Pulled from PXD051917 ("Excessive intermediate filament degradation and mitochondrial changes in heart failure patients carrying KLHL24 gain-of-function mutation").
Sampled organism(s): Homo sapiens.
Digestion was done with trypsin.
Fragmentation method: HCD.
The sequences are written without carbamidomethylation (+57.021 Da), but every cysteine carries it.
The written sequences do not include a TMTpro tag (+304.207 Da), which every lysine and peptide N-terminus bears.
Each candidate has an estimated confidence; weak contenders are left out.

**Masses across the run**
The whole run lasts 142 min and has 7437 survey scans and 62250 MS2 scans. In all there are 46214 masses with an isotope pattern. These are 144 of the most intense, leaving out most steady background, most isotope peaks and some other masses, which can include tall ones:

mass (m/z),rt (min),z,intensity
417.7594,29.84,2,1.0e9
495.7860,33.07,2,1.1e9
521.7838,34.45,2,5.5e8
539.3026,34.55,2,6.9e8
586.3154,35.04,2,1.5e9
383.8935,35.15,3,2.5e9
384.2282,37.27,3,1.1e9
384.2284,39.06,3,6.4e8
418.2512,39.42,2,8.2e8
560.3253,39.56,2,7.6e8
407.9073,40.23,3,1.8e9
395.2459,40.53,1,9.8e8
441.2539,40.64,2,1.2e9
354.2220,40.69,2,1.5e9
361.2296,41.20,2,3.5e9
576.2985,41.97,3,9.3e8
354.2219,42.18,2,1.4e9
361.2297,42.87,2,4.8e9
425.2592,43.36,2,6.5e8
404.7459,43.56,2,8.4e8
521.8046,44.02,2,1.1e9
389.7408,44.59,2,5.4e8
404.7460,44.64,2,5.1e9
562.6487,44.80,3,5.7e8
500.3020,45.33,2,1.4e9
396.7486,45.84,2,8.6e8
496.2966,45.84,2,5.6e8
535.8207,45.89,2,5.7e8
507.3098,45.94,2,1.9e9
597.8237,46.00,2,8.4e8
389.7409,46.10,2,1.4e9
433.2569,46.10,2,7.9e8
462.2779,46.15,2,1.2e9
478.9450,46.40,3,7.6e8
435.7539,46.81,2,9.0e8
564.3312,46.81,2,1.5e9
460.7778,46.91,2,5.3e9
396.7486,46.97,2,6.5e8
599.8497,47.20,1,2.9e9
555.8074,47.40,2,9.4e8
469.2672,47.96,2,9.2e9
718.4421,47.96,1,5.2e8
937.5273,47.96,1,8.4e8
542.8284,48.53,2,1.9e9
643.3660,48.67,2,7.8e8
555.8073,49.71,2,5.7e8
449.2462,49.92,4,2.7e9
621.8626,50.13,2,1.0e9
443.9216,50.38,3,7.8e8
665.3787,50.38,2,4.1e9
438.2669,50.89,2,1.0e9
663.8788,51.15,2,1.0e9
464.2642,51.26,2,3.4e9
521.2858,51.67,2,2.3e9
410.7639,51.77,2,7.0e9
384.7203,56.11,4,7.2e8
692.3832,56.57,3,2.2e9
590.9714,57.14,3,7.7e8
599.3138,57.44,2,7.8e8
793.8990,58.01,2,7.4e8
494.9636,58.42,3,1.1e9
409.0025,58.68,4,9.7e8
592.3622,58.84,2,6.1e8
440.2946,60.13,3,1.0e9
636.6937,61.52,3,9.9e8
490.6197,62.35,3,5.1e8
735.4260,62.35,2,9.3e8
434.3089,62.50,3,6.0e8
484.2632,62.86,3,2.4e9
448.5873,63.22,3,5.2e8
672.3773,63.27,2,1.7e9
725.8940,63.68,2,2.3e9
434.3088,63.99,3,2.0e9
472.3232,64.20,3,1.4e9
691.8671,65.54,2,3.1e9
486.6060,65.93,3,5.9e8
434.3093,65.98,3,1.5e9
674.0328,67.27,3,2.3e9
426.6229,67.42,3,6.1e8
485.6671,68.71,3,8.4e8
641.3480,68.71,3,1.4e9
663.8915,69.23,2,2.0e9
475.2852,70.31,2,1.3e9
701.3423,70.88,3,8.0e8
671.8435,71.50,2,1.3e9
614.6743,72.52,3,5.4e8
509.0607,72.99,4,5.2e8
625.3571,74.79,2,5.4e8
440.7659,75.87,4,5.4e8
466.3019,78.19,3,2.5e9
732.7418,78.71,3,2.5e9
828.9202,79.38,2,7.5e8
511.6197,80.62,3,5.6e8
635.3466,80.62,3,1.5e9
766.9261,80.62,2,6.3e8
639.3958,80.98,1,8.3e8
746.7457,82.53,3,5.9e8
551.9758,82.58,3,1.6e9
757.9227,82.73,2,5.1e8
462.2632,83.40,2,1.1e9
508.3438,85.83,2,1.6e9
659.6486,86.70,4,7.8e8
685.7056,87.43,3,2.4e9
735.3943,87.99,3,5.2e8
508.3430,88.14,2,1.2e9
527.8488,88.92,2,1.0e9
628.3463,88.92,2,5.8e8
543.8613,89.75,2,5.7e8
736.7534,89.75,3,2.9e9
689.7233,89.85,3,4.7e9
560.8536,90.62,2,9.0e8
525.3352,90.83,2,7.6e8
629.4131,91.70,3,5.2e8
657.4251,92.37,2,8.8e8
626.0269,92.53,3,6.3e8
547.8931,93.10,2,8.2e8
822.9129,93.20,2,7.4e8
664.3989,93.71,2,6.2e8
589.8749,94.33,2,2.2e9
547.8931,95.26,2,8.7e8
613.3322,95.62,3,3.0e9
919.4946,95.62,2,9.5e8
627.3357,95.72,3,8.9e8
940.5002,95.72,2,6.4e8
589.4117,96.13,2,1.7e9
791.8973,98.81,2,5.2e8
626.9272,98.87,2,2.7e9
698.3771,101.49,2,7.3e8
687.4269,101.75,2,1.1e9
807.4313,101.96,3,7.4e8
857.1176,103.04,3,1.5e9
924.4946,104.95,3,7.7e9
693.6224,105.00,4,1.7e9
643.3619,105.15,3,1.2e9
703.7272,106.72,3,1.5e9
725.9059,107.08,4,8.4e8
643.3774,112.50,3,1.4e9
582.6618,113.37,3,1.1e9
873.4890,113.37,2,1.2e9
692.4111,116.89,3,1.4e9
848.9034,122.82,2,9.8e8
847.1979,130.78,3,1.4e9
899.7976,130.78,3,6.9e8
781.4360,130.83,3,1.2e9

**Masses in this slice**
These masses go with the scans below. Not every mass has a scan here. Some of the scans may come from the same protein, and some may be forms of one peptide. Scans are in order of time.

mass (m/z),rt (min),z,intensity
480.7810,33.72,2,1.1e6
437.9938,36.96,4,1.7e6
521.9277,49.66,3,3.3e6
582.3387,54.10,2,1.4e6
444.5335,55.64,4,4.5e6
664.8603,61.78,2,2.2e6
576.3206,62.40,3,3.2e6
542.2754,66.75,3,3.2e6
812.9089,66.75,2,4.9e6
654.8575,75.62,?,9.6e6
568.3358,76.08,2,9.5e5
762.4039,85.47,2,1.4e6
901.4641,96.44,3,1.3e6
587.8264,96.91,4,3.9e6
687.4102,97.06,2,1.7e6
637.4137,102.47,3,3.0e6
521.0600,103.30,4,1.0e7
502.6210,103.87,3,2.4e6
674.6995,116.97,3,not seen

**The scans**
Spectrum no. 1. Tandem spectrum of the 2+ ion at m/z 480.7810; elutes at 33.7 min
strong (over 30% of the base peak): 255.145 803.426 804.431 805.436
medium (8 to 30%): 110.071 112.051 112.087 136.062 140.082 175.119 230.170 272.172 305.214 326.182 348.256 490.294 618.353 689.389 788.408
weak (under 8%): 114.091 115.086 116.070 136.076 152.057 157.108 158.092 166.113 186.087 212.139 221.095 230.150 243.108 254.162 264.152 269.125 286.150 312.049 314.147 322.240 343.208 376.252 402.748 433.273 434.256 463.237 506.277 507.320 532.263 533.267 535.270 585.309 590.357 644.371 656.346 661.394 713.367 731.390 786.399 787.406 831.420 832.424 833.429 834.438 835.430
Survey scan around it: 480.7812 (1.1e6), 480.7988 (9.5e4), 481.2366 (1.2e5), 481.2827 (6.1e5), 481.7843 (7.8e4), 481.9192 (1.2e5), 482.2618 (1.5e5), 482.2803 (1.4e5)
ID: AGGQAPR (confidence 99%)
From: Proline and serine-rich protein 2 (PROSER2, Q86WR7)
Fragment ions:
112.09  immonium R-NH3
157.11  y1-H2O
158.09  y1-NH3
175.12  y1
243.11  internal-GGQ
254.16  y2-H2O
255.15  y2-NH3
272.17  y2
305.21  cleaved tag
314.15  internal-GGQA
326.18  y3-NH3
343.21  y3
348.26  a1
376.25  b1
433.27  b2
490.29  b3
585.31  y6
590.36  a4
618.35  b4
661.39  a5
689.39  b5

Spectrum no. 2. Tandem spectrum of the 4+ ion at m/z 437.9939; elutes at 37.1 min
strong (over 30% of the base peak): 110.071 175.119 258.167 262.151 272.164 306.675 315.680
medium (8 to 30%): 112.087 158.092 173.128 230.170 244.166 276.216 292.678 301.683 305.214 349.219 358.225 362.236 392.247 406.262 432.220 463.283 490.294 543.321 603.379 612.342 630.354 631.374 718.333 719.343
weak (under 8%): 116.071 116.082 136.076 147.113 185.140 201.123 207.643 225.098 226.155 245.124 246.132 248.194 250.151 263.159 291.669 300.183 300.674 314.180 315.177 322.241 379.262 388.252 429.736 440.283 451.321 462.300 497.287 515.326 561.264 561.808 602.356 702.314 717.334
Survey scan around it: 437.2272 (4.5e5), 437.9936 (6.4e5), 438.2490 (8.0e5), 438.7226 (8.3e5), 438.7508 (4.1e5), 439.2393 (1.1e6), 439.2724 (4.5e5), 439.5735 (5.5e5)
ID: GQHEKEAADR (confidence 99%)
From: PC4 and SFRS1-interacting protein (PSIP1, O75475)
Fragment ions:
110.07  immonium H
112.09  immonium R-NH3
158.09  y1-NH3
175.12  y1
305.21  cleaved tag
314.18  b3 2+
362.24  b1
432.22  y4
462.30  a2
490.29  b2
497.29  y6 2+
561.26  y5
561.81  y7 2+

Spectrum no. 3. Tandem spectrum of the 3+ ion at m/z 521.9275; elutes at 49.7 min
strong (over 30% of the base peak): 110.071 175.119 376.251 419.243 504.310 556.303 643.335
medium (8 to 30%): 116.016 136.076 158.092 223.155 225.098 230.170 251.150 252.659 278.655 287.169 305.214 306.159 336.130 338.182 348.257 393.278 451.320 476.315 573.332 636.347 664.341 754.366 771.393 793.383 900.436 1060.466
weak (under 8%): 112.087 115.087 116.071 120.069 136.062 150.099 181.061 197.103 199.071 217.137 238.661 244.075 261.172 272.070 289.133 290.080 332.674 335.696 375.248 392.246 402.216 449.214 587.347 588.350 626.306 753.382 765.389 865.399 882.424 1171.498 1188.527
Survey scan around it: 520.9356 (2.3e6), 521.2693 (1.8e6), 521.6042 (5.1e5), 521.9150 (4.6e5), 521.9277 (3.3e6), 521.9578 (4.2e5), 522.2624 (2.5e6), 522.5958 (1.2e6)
ID: AQCEQSHLMR (confidence 99%)
From: Colorectal mutant cancer protein (MCC, P23508)
Fragment ions:
110.07  immonium H
112.09  immonium R-NH3
158.09  y1-NH3
175.12  y1
197.10  internal-SH-CO
223.16  internal-HL-CO
225.10  internal-SH
251.15  internal-HL
272.07  internal-CE-H2O
278.66  y4 2+
289.13  y2-NH3
290.08  internal-CE
305.21  cleaved tag
306.16  y2
338.18  internal-SHL
348.26  a1
376.25  b1
402.22  y3-NH3
419.24  y3
476.32  a2
504.31  b2
556.30  y4
626.31  y5-NH3
636.35  a3
643.34  y5
664.34  b3
753.38  y6-H2O
754.37  y6-NH3
765.39  a4
771.39  y6
793.38  b4
882.42  y7-H2O
900.44  y7
1060.47  y8
1171.50  y9-NH3
1188.53  y9

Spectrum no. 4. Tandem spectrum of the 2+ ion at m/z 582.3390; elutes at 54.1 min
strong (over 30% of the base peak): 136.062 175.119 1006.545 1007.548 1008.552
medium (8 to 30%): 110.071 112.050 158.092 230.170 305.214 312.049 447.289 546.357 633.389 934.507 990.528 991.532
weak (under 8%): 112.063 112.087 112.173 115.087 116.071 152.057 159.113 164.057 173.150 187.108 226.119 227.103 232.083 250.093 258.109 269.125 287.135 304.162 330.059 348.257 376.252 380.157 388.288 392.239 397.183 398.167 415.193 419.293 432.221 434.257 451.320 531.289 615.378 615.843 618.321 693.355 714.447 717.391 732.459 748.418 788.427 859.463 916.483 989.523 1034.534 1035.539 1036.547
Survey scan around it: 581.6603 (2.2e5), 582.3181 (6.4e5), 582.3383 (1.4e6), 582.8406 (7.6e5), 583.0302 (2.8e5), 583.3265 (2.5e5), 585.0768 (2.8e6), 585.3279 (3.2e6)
ID: AAVSVQER (confidence 99%)
From: Proline and serine-rich protein 2 (PROSER2, Q86WR7)
Fragment ions:
112.09  immonium R-NH3
158.09  y1-NH3
175.12  y1
287.14  y2-NH3
304.16  y2
305.21  cleaved tag
348.26  a1
376.25  b1
415.19  y3-NH3
419.29  a2
432.22  y3
447.29  b2
531.29  y4
546.36  b3
615.38  b4-H2O
618.32  y5
633.39  b4
714.45  b5-H2O
717.39  y6
732.46  b5
788.43  y7

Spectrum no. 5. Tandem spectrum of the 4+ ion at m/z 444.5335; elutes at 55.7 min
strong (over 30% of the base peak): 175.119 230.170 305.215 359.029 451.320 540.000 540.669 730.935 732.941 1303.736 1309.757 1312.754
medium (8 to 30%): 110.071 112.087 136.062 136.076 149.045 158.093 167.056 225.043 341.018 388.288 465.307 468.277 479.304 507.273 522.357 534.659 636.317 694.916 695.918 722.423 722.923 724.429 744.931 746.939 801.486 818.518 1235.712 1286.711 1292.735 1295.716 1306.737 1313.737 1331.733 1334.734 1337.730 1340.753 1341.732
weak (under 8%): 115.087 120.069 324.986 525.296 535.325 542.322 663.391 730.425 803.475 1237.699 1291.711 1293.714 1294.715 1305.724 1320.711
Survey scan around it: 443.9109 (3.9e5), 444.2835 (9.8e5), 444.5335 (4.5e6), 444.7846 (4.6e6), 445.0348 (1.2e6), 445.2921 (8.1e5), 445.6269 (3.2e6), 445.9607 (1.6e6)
ID: YGKPNKR (confidence 90%)
From: PC4 and SFRS1-interacting protein (PSIP1, O75475) (or a close relative)
Fragment ions:
112.09  immonium R-NH3
136.08  immonium Y
158.09  y1-NH3
175.12  y1
305.22  cleaved tag
468.28  b1
479.30  b3 2+
525.30  b2
801.49  y4-NH3
818.52  y4

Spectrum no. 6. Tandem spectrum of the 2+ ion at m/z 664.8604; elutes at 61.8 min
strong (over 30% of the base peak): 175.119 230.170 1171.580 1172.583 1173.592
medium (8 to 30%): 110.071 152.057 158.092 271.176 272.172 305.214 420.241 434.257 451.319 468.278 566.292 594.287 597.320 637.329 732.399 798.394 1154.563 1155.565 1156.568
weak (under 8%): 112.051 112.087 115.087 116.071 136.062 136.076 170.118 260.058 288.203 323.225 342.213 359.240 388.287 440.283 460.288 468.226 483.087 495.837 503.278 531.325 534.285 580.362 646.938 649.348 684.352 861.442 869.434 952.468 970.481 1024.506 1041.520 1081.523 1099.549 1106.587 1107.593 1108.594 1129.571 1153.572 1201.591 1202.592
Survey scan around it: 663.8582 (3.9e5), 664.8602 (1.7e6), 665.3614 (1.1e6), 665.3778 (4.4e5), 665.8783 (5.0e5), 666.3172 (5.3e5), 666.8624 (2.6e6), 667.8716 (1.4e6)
ID: YESNATALR (confidence 99%)
From: Colorectal mutant cancer protein (MCC, P23508)
Fragment ions:
112.09  immonium R-NH3
136.08  immonium Y
158.09  y1-NH3
175.12  y1
271.18  y2-NH3
288.20  y2
305.21  cleaved tag
342.21  y3-NH3
359.24  y3
440.28  a1
460.29  y4
468.28  b1
531.33  y5
597.32  b2
684.35  b3
732.40  y7
798.39  b4
861.44  y8
869.43  b5
952.47  b6-H2O
970.48  b6
1041.52  b7

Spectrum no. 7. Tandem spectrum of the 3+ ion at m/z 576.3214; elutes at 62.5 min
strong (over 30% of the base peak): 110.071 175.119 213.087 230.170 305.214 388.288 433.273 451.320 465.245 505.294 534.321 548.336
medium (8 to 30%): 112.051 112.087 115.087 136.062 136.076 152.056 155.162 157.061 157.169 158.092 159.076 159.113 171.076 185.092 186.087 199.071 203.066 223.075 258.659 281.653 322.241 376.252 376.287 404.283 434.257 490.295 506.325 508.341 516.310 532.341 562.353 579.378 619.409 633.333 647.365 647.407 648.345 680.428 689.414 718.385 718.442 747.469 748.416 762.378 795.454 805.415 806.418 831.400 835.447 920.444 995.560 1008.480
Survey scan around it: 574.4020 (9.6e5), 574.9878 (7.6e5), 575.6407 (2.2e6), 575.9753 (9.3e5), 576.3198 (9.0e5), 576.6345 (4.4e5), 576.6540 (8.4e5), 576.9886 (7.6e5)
ID: AGVDTSPDTQK (confidence 99%)
From: Thioredoxin reductase 2, mitochondrial (TXNRD2, Q9NNW7)
Fragment ions:
305.21  cleaved tag
376.25  b1
433.27  b2
451.32  y1
532.34  b3
562.35  y2-NH3
579.38  y2
647.37  b4
680.43  y3
748.42  b5
795.45  y4
835.45  b6

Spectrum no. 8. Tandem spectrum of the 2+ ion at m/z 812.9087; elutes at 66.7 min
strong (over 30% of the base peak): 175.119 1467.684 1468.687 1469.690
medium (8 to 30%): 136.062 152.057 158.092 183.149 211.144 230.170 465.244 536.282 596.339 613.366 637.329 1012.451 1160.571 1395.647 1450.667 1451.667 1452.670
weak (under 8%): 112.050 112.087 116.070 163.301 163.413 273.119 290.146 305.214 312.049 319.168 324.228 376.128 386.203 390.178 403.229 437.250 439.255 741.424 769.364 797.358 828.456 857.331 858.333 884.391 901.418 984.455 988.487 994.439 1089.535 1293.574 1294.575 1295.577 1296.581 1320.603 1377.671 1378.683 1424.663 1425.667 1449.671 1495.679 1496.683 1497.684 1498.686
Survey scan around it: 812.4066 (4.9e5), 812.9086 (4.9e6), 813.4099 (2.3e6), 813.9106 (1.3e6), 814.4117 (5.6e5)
ID: CATCSQPILDR (confidence 99%)
From: Thyroid receptor-interacting protein 6 (TRIP6, Q15654)
Fragment ions:
112.09  immonium R-NH3
158.09  y1-NH3
175.12  y1
273.12  y2-NH3
290.15  y2
305.21  cleaved tag
324.23  internal-PIL
376.13  internal-CSQ
386.20  y3-NH3
403.23  y3
437.25  a1
439.26  internal-PILD
465.24  b1
536.28  b2
596.34  y5-NH3
613.37  y5
637.33  b3
741.42  y6
769.36  a4
797.36  b4
828.46  y7
884.39  b5
984.46  a6
988.49  y8
994.44  b6-H2O
1012.45  b6
1089.54  y9
1160.57  y10

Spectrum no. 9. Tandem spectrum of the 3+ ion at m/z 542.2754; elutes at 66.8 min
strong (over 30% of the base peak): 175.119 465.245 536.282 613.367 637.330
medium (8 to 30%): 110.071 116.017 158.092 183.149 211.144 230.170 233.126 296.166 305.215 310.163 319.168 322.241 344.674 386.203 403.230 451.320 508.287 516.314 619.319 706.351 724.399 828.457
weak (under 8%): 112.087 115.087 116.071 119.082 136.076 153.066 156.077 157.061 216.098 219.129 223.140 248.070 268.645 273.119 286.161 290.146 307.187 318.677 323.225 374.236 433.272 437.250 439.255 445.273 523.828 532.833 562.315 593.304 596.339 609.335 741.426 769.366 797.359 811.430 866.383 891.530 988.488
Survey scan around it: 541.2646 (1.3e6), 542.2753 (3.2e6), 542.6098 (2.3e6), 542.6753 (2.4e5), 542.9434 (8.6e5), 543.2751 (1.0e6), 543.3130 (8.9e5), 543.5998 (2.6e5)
Same neutral mass as scan 8, at another charge and at about the same time. Recurring here: scan 8's b4, y1, y2, y3, y5, y6, y7 and y8.
ID: CATCSQPILDR (confidence 99%)
From: Thyroid receptor-interacting protein 6 (TRIP6, Q15654)
Fragment ions:
112.09  immonium R-NH3
158.09  y1-NH3
175.12  y1
183.15  internal-PI-CO
211.14  internal-PI
216.10  internal-SQ
248.07  internal-CS
273.12  y2-NH3
290.15  y2
305.22  cleaved tag
307.19  y5 2+
386.20  y3-NH3
403.23  y3
437.25  a1
439.26  internal-PILD
465.25  b1
508.29  a2
516.31  y4
536.28  b2
596.34  y5-NH3
609.34  a3
613.37  y5
619.32  b3-H2O
637.33  b3
724.40  y6-NH3
741.43  y6
769.37  a4
797.36  b4
811.43  y7-NH3
828.46  y7
866.38  b5-H2O
988.49  y8

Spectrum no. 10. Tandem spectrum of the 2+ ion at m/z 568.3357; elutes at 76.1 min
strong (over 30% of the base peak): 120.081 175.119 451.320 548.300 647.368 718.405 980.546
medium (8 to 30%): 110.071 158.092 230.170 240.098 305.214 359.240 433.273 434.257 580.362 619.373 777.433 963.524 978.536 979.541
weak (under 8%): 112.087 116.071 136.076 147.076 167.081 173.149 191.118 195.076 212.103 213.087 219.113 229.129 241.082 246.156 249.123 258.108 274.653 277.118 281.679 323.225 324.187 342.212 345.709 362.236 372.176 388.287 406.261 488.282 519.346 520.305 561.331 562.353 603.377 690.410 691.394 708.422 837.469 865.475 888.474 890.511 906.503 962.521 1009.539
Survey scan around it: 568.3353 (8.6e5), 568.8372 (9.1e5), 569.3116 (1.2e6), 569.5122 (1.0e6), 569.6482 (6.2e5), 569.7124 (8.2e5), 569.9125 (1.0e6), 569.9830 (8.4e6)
ID: TIEELAR (confidence 90%)
From: Terminal uridylyltransferase 7 (TUT7, Q5VYS8) (or a close relative)
Fragment ions:
112.09  immonium R-NH3
158.09  y1-NH3
175.12  y1
229.13  y2-NH3
246.16  y2
305.21  cleaved tag
342.21  y3-NH3
359.24  y3
406.26  b1
488.28  y4
519.35  b2
777.43  b4
890.51  b5

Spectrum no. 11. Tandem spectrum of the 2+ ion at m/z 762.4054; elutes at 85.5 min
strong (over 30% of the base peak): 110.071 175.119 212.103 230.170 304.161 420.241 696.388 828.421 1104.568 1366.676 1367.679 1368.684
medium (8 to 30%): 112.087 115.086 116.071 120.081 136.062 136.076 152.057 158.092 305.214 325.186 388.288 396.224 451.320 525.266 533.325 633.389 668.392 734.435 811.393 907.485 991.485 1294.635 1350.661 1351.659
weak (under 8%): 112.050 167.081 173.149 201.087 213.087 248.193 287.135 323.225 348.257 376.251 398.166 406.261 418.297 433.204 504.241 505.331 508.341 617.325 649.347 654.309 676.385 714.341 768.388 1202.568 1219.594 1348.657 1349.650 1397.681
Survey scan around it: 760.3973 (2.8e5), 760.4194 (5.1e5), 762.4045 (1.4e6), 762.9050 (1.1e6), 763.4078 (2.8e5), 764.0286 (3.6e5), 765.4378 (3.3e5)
ID: DLYPNLAEER (confidence 99%)
From: Colorectal mutant cancer protein (MCC, P23508)
Fragment ions:
112.09  immonium R-NH3
136.08  immonium Y
158.09  y1-NH3
175.12  y1
201.09  internal-AE
212.10  internal-PN
287.14  y2-NH3
304.16  y2
305.21  cleaved tag
325.19  internal-PNL
396.22  internal-PNLA
420.24  b1
433.20  y3
504.24  y4
505.33  a2
525.27  internal-PNLAE
533.33  b2
617.33  y5
654.31  internal-PNLAEE
668.39  a3
696.39  b3
714.34  y6-NH3
811.39  y7-NH3
828.42  y7
907.49  b5
991.49  y8
1104.57  y9

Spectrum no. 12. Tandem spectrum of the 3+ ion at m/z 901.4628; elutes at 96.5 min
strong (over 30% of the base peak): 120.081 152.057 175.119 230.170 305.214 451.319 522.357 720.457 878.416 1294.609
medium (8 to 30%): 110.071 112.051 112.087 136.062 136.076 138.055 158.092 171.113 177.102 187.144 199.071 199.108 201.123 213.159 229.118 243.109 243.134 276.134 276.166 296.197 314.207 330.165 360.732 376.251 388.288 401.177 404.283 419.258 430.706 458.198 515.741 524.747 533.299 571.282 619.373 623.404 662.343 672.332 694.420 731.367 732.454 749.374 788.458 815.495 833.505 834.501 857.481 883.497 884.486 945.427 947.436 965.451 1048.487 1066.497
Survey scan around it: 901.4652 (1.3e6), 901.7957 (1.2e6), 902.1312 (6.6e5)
ID: NNESESTLDLEGFQNPTAK (confidence 99%)
From: Terminal uridylyltransferase 7 (TUT7, Q5VYS8)
Fragment ions:
120.08  immonium F
171.11  internal-PT-CO
199.11  internal-PT
201.12  internal-LD-CO
229.12  internal-LD
243.11  internal-QN
243.13  internal-LE
276.13  internal-FQ
305.21  cleaved tag
330.17  internal-TLD
360.73  y4 2+
419.26  b1
451.32  y1
522.36  y2
533.30  b2
623.40  y3
662.34  b3
720.46  y4
731.37  b4-H2O
749.37  b4
834.50  y5
878.42  b5
947.44  b6-H2O
965.45  b6
1048.49  b7-H2O
1066.50  b7
1294.61  b9

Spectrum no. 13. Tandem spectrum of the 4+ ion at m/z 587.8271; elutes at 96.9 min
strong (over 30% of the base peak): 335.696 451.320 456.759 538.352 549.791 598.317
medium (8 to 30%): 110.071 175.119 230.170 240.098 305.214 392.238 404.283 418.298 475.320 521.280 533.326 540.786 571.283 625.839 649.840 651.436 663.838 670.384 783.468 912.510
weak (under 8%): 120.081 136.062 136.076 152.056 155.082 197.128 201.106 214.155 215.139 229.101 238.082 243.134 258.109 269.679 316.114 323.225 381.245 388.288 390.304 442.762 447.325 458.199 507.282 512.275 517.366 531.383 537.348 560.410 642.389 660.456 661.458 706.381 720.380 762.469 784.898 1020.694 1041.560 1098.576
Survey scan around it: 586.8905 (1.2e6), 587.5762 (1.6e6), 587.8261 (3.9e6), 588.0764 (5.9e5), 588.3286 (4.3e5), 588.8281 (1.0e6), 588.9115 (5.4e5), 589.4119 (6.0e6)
ID: VEHLEEGPMIEQLSK as its M+1 isotope (confidence 99%)
From: Large ribosomal subunit protein mL42 (MRPL42, Q9Y6G3)
Fragment ions:
110.07  immonium H
155.08  internal-GP
201.11  internal-PM-CO
215.14  internal-LE-CO
229.10  internal-PM
240.10  internal-EQ-H2O
243.13  internal-LE
258.11  internal-EQ
269.68  y2 2+
305.21  cleaved tag
316.11  internal-EEG
335.70  b3 2+
381.25  y4-H2O 2+
392.24  b4 2+
404.28  b1
451.32  y1
456.76  b5 2+
512.28  b6-H2O 2+
521.28  b6 2+
533.33  b2
538.35  y2
540.79  b7-H2O 2+
549.79  b7 2+
598.32  b8 2+
642.39  a3
651.44  y3
663.84  b9 2+
670.38  b3
720.38  b10 2+
762.47  y4-NH3
783.47  b4
784.90  b11 2+
912.51  b5
1041.56  b6
1098.58  b7

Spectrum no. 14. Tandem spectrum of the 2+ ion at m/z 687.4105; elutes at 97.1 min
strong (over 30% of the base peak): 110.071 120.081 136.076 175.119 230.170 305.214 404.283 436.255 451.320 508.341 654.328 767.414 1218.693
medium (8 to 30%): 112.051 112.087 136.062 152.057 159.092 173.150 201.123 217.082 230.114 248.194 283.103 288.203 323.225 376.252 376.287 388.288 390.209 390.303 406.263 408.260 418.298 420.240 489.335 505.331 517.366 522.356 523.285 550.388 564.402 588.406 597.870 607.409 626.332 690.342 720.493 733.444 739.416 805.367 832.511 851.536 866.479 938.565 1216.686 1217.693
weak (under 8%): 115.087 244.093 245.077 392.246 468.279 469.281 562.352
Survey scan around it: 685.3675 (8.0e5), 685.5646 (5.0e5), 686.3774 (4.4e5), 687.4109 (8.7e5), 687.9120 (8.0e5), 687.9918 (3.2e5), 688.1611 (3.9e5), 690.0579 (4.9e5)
ID: MSMLVGK (confidence 99%)
From: Colorectal mutant cancer protein (MCC, P23508)
Fragment ions:
305.21  cleaved tag
408.26  a1
436.26  b1
451.32  y1
508.34  y2
523.29  b2
607.41  y3
626.33  a3
654.33  b3
720.49  y4
739.42  a4
767.41  b4
851.54  y5
866.48  b5
938.57  y6

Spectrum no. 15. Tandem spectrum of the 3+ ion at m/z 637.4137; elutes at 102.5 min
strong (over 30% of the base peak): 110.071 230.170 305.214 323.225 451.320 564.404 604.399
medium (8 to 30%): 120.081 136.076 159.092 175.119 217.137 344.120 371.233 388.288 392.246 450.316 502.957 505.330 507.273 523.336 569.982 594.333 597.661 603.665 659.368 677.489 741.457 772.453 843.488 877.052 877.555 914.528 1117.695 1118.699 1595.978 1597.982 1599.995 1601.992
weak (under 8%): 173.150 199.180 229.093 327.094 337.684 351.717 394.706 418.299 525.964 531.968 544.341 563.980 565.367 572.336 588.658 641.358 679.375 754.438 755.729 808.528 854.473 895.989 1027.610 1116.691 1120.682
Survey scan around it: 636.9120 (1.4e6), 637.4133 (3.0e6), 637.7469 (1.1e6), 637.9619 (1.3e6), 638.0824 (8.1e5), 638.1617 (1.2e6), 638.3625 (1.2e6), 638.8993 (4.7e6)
ID: none found

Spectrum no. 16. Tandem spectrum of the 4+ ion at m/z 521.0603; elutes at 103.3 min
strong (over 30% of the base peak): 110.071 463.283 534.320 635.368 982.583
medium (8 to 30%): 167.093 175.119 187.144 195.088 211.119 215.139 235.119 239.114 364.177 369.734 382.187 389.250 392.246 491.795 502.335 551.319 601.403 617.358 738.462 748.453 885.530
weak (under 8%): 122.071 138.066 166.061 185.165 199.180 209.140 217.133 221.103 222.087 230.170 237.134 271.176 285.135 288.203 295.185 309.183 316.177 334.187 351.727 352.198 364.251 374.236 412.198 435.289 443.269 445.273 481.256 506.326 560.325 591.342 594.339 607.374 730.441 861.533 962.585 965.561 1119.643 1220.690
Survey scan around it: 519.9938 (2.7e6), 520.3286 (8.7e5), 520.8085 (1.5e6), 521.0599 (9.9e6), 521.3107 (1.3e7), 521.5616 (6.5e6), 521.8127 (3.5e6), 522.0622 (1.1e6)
ID: SAATLITHPFHVITLR (confidence 99%)
From: Mitochondrial carrier homolog 2 (MTCH2, Q9Y6C9)
Fragment ions:
110.07  immonium H
175.12  y1
187.14  internal-TL-CO
209.14  internal-HV-CO
211.12  internal-TH-CO
215.14  internal-TL
221.10  internal-TH-H2O
235.12  internal-HP
237.13  internal-HV
239.11  internal-TH
271.18  y2-NH3
285.14  internal-FH
288.20  y2
334.19  internal-ITH-H2O
352.20  internal-ITH
364.25  a1
369.73  y6 2+
382.19  internal-HPF
389.25  y3
392.25  b1
435.29  a2
443.27  y7 2+
445.27  b2-H2O
463.28  b2
481.26  internal-PFHV
491.80  y8 2+
502.34  y4
506.33  a3
534.32  b3
551.32  y9-H2O 2+
560.33  y9 2+
594.34  internal-PFHVI
601.40  y5
607.37  a4
617.36  b4-H2O
635.37  b4
730.44  b5-H2O
738.46  y6
748.45  b5
861.53  b6
885.53  y7
962.59  b7
965.56  y8-NH3
982.58  y8
1119.64  y9
1220.69  y10

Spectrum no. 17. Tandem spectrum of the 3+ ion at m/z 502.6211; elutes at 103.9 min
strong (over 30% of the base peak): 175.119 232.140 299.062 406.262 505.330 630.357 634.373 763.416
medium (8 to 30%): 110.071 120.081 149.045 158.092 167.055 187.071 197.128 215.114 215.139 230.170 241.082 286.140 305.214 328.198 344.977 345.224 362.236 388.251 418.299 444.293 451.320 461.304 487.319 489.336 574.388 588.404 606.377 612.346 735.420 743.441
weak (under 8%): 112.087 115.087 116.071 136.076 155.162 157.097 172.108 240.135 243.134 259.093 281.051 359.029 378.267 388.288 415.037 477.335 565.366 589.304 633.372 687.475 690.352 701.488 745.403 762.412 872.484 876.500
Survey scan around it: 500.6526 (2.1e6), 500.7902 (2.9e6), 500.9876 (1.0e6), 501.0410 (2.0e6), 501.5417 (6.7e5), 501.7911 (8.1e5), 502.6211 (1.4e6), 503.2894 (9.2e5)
ID: TVEEIEGVLGR (confidence 99%)
From: Colorectal mutant cancer protein (MCC, P23508)
Fragment ions:
112.09  immonium R-NH3
157.10  internal-GV
158.09  y1-NH3
175.12  y1
187.07  internal-EG
215.11  y2-NH3
215.14  internal-EI-CO
232.14  y2
241.08  internal-EE-H2O
243.13  internal-EI
259.09  internal-EE
286.14  internal-EGV
305.21  cleaved tag
328.20  y3-NH3
345.22  y3
378.27  a1
406.26  b1
444.29  y4
477.34  a2
487.32  b2-H2O
505.33  b2
606.38  a3
612.35  y6-H2O
630.36  y6
634.37  b3
735.42  a4
743.44  y7
745.40  b4-H2O
763.42  b4
872.48  y8
876.50  b5
Apparently also in the isolation window: LAVLITNSNVR [z=3] - b2 489.34, b3 588.40, y5 589.30, y6 690.35, b4 701.49

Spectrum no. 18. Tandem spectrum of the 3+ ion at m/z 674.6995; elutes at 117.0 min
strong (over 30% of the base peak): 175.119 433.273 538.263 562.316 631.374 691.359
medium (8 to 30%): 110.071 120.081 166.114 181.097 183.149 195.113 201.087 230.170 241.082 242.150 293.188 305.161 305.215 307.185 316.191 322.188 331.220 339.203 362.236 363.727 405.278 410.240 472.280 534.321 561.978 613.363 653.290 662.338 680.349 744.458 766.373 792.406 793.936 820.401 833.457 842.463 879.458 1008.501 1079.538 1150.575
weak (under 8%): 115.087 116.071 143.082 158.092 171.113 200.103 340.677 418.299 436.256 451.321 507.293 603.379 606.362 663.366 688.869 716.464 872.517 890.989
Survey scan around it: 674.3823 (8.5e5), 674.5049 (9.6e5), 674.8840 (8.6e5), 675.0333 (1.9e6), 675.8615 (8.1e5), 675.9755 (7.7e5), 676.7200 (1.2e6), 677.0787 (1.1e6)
ID: QPTLQAAELIDSEFR (confidence 99%)
From: TATA-binding protein-associated factor 172 (BTAF1, O14981)
Fragment ions:
115.09  internal-AA-CO
120.08  immonium F
143.08  internal-AA
158.09  y1-NH3
175.12  y1
200.10  internal-QA
201.09  internal-AE
242.15  internal-LQ
305.16  y2-NH3
305.22  cleaved tag
322.19  y2
405.28  a1
433.27  b1
538.26  y4
603.38  a3
613.36  b3-H2O
631.37  b3
653.29  y5
716.46  a4
744.46  b4
766.37  y6
872.52  b5
879.46  y7
1008.50  y8
1079.54  y9
1150.58  y10

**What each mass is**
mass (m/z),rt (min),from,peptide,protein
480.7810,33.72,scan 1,AGGQAPR,PROSER2
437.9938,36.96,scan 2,GQHEKEAADR,PSIP1
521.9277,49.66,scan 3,AQCEQSHLMR,MCC
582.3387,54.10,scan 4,AAVSVQER,PROSER2
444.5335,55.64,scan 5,YGKPNKR,PSIP1 (or a close relative)
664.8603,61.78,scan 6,YESNATALR,MCC
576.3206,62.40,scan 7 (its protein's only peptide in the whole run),AGVDTSPDTQK,TXNRD2 (rests on one peptide)
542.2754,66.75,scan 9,CATCSQPILDR,TRIP6
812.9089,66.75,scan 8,CATCSQPILDR,TRIP6
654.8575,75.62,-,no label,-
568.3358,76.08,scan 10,TIEELAR,TUT7 (or a close relative)
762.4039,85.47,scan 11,DLYPNLAEER,MCC
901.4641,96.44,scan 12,NNESESTLDLEGFQNPTAK,TUT7
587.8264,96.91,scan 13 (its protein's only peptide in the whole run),VEHLEEGPMIEQLSK as its M+1 isotope,MRPL42 (rests on one peptide)
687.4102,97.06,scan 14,MSMLVGK,MCC
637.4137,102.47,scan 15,no label,-
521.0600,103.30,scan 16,SAATLITHPFHVITLR,MTCH2
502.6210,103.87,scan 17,TVEEIEGVLGR,MCC
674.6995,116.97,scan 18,QPTLQAAELIDSEFR,BTAF1

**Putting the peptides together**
- Scans 1 and 4: 2 peptides of Proline and serine-rich protein 2 (PROSER2, Q86WR7). These scans cover residues 274-281 and 331-337 of its 435 residues.
- Scans 2 and 5: 2 peptides of PC4 and SFRS1-interacting protein (PSIP1, O75475). These scans cover residues 68-74 and 305-314 of its 530 residues. 1 of the peptides could also come from a close relative.
- Scans 3, 6, 11, 14 and 17: 5 peptides of Colorectal mutant cancer protein (MCC, P23508). These scans cover residues 56-65, 208-228 and 431-446 of its 829 residues.
- Scans 10 and 12: 2 peptides of Terminal uridylyltransferase 7 (TUT7, Q5VYS8). These scans cover residues 780-798 and 1079-1085 of its 1495 residues. 1 of the peptides could also come from a close relative.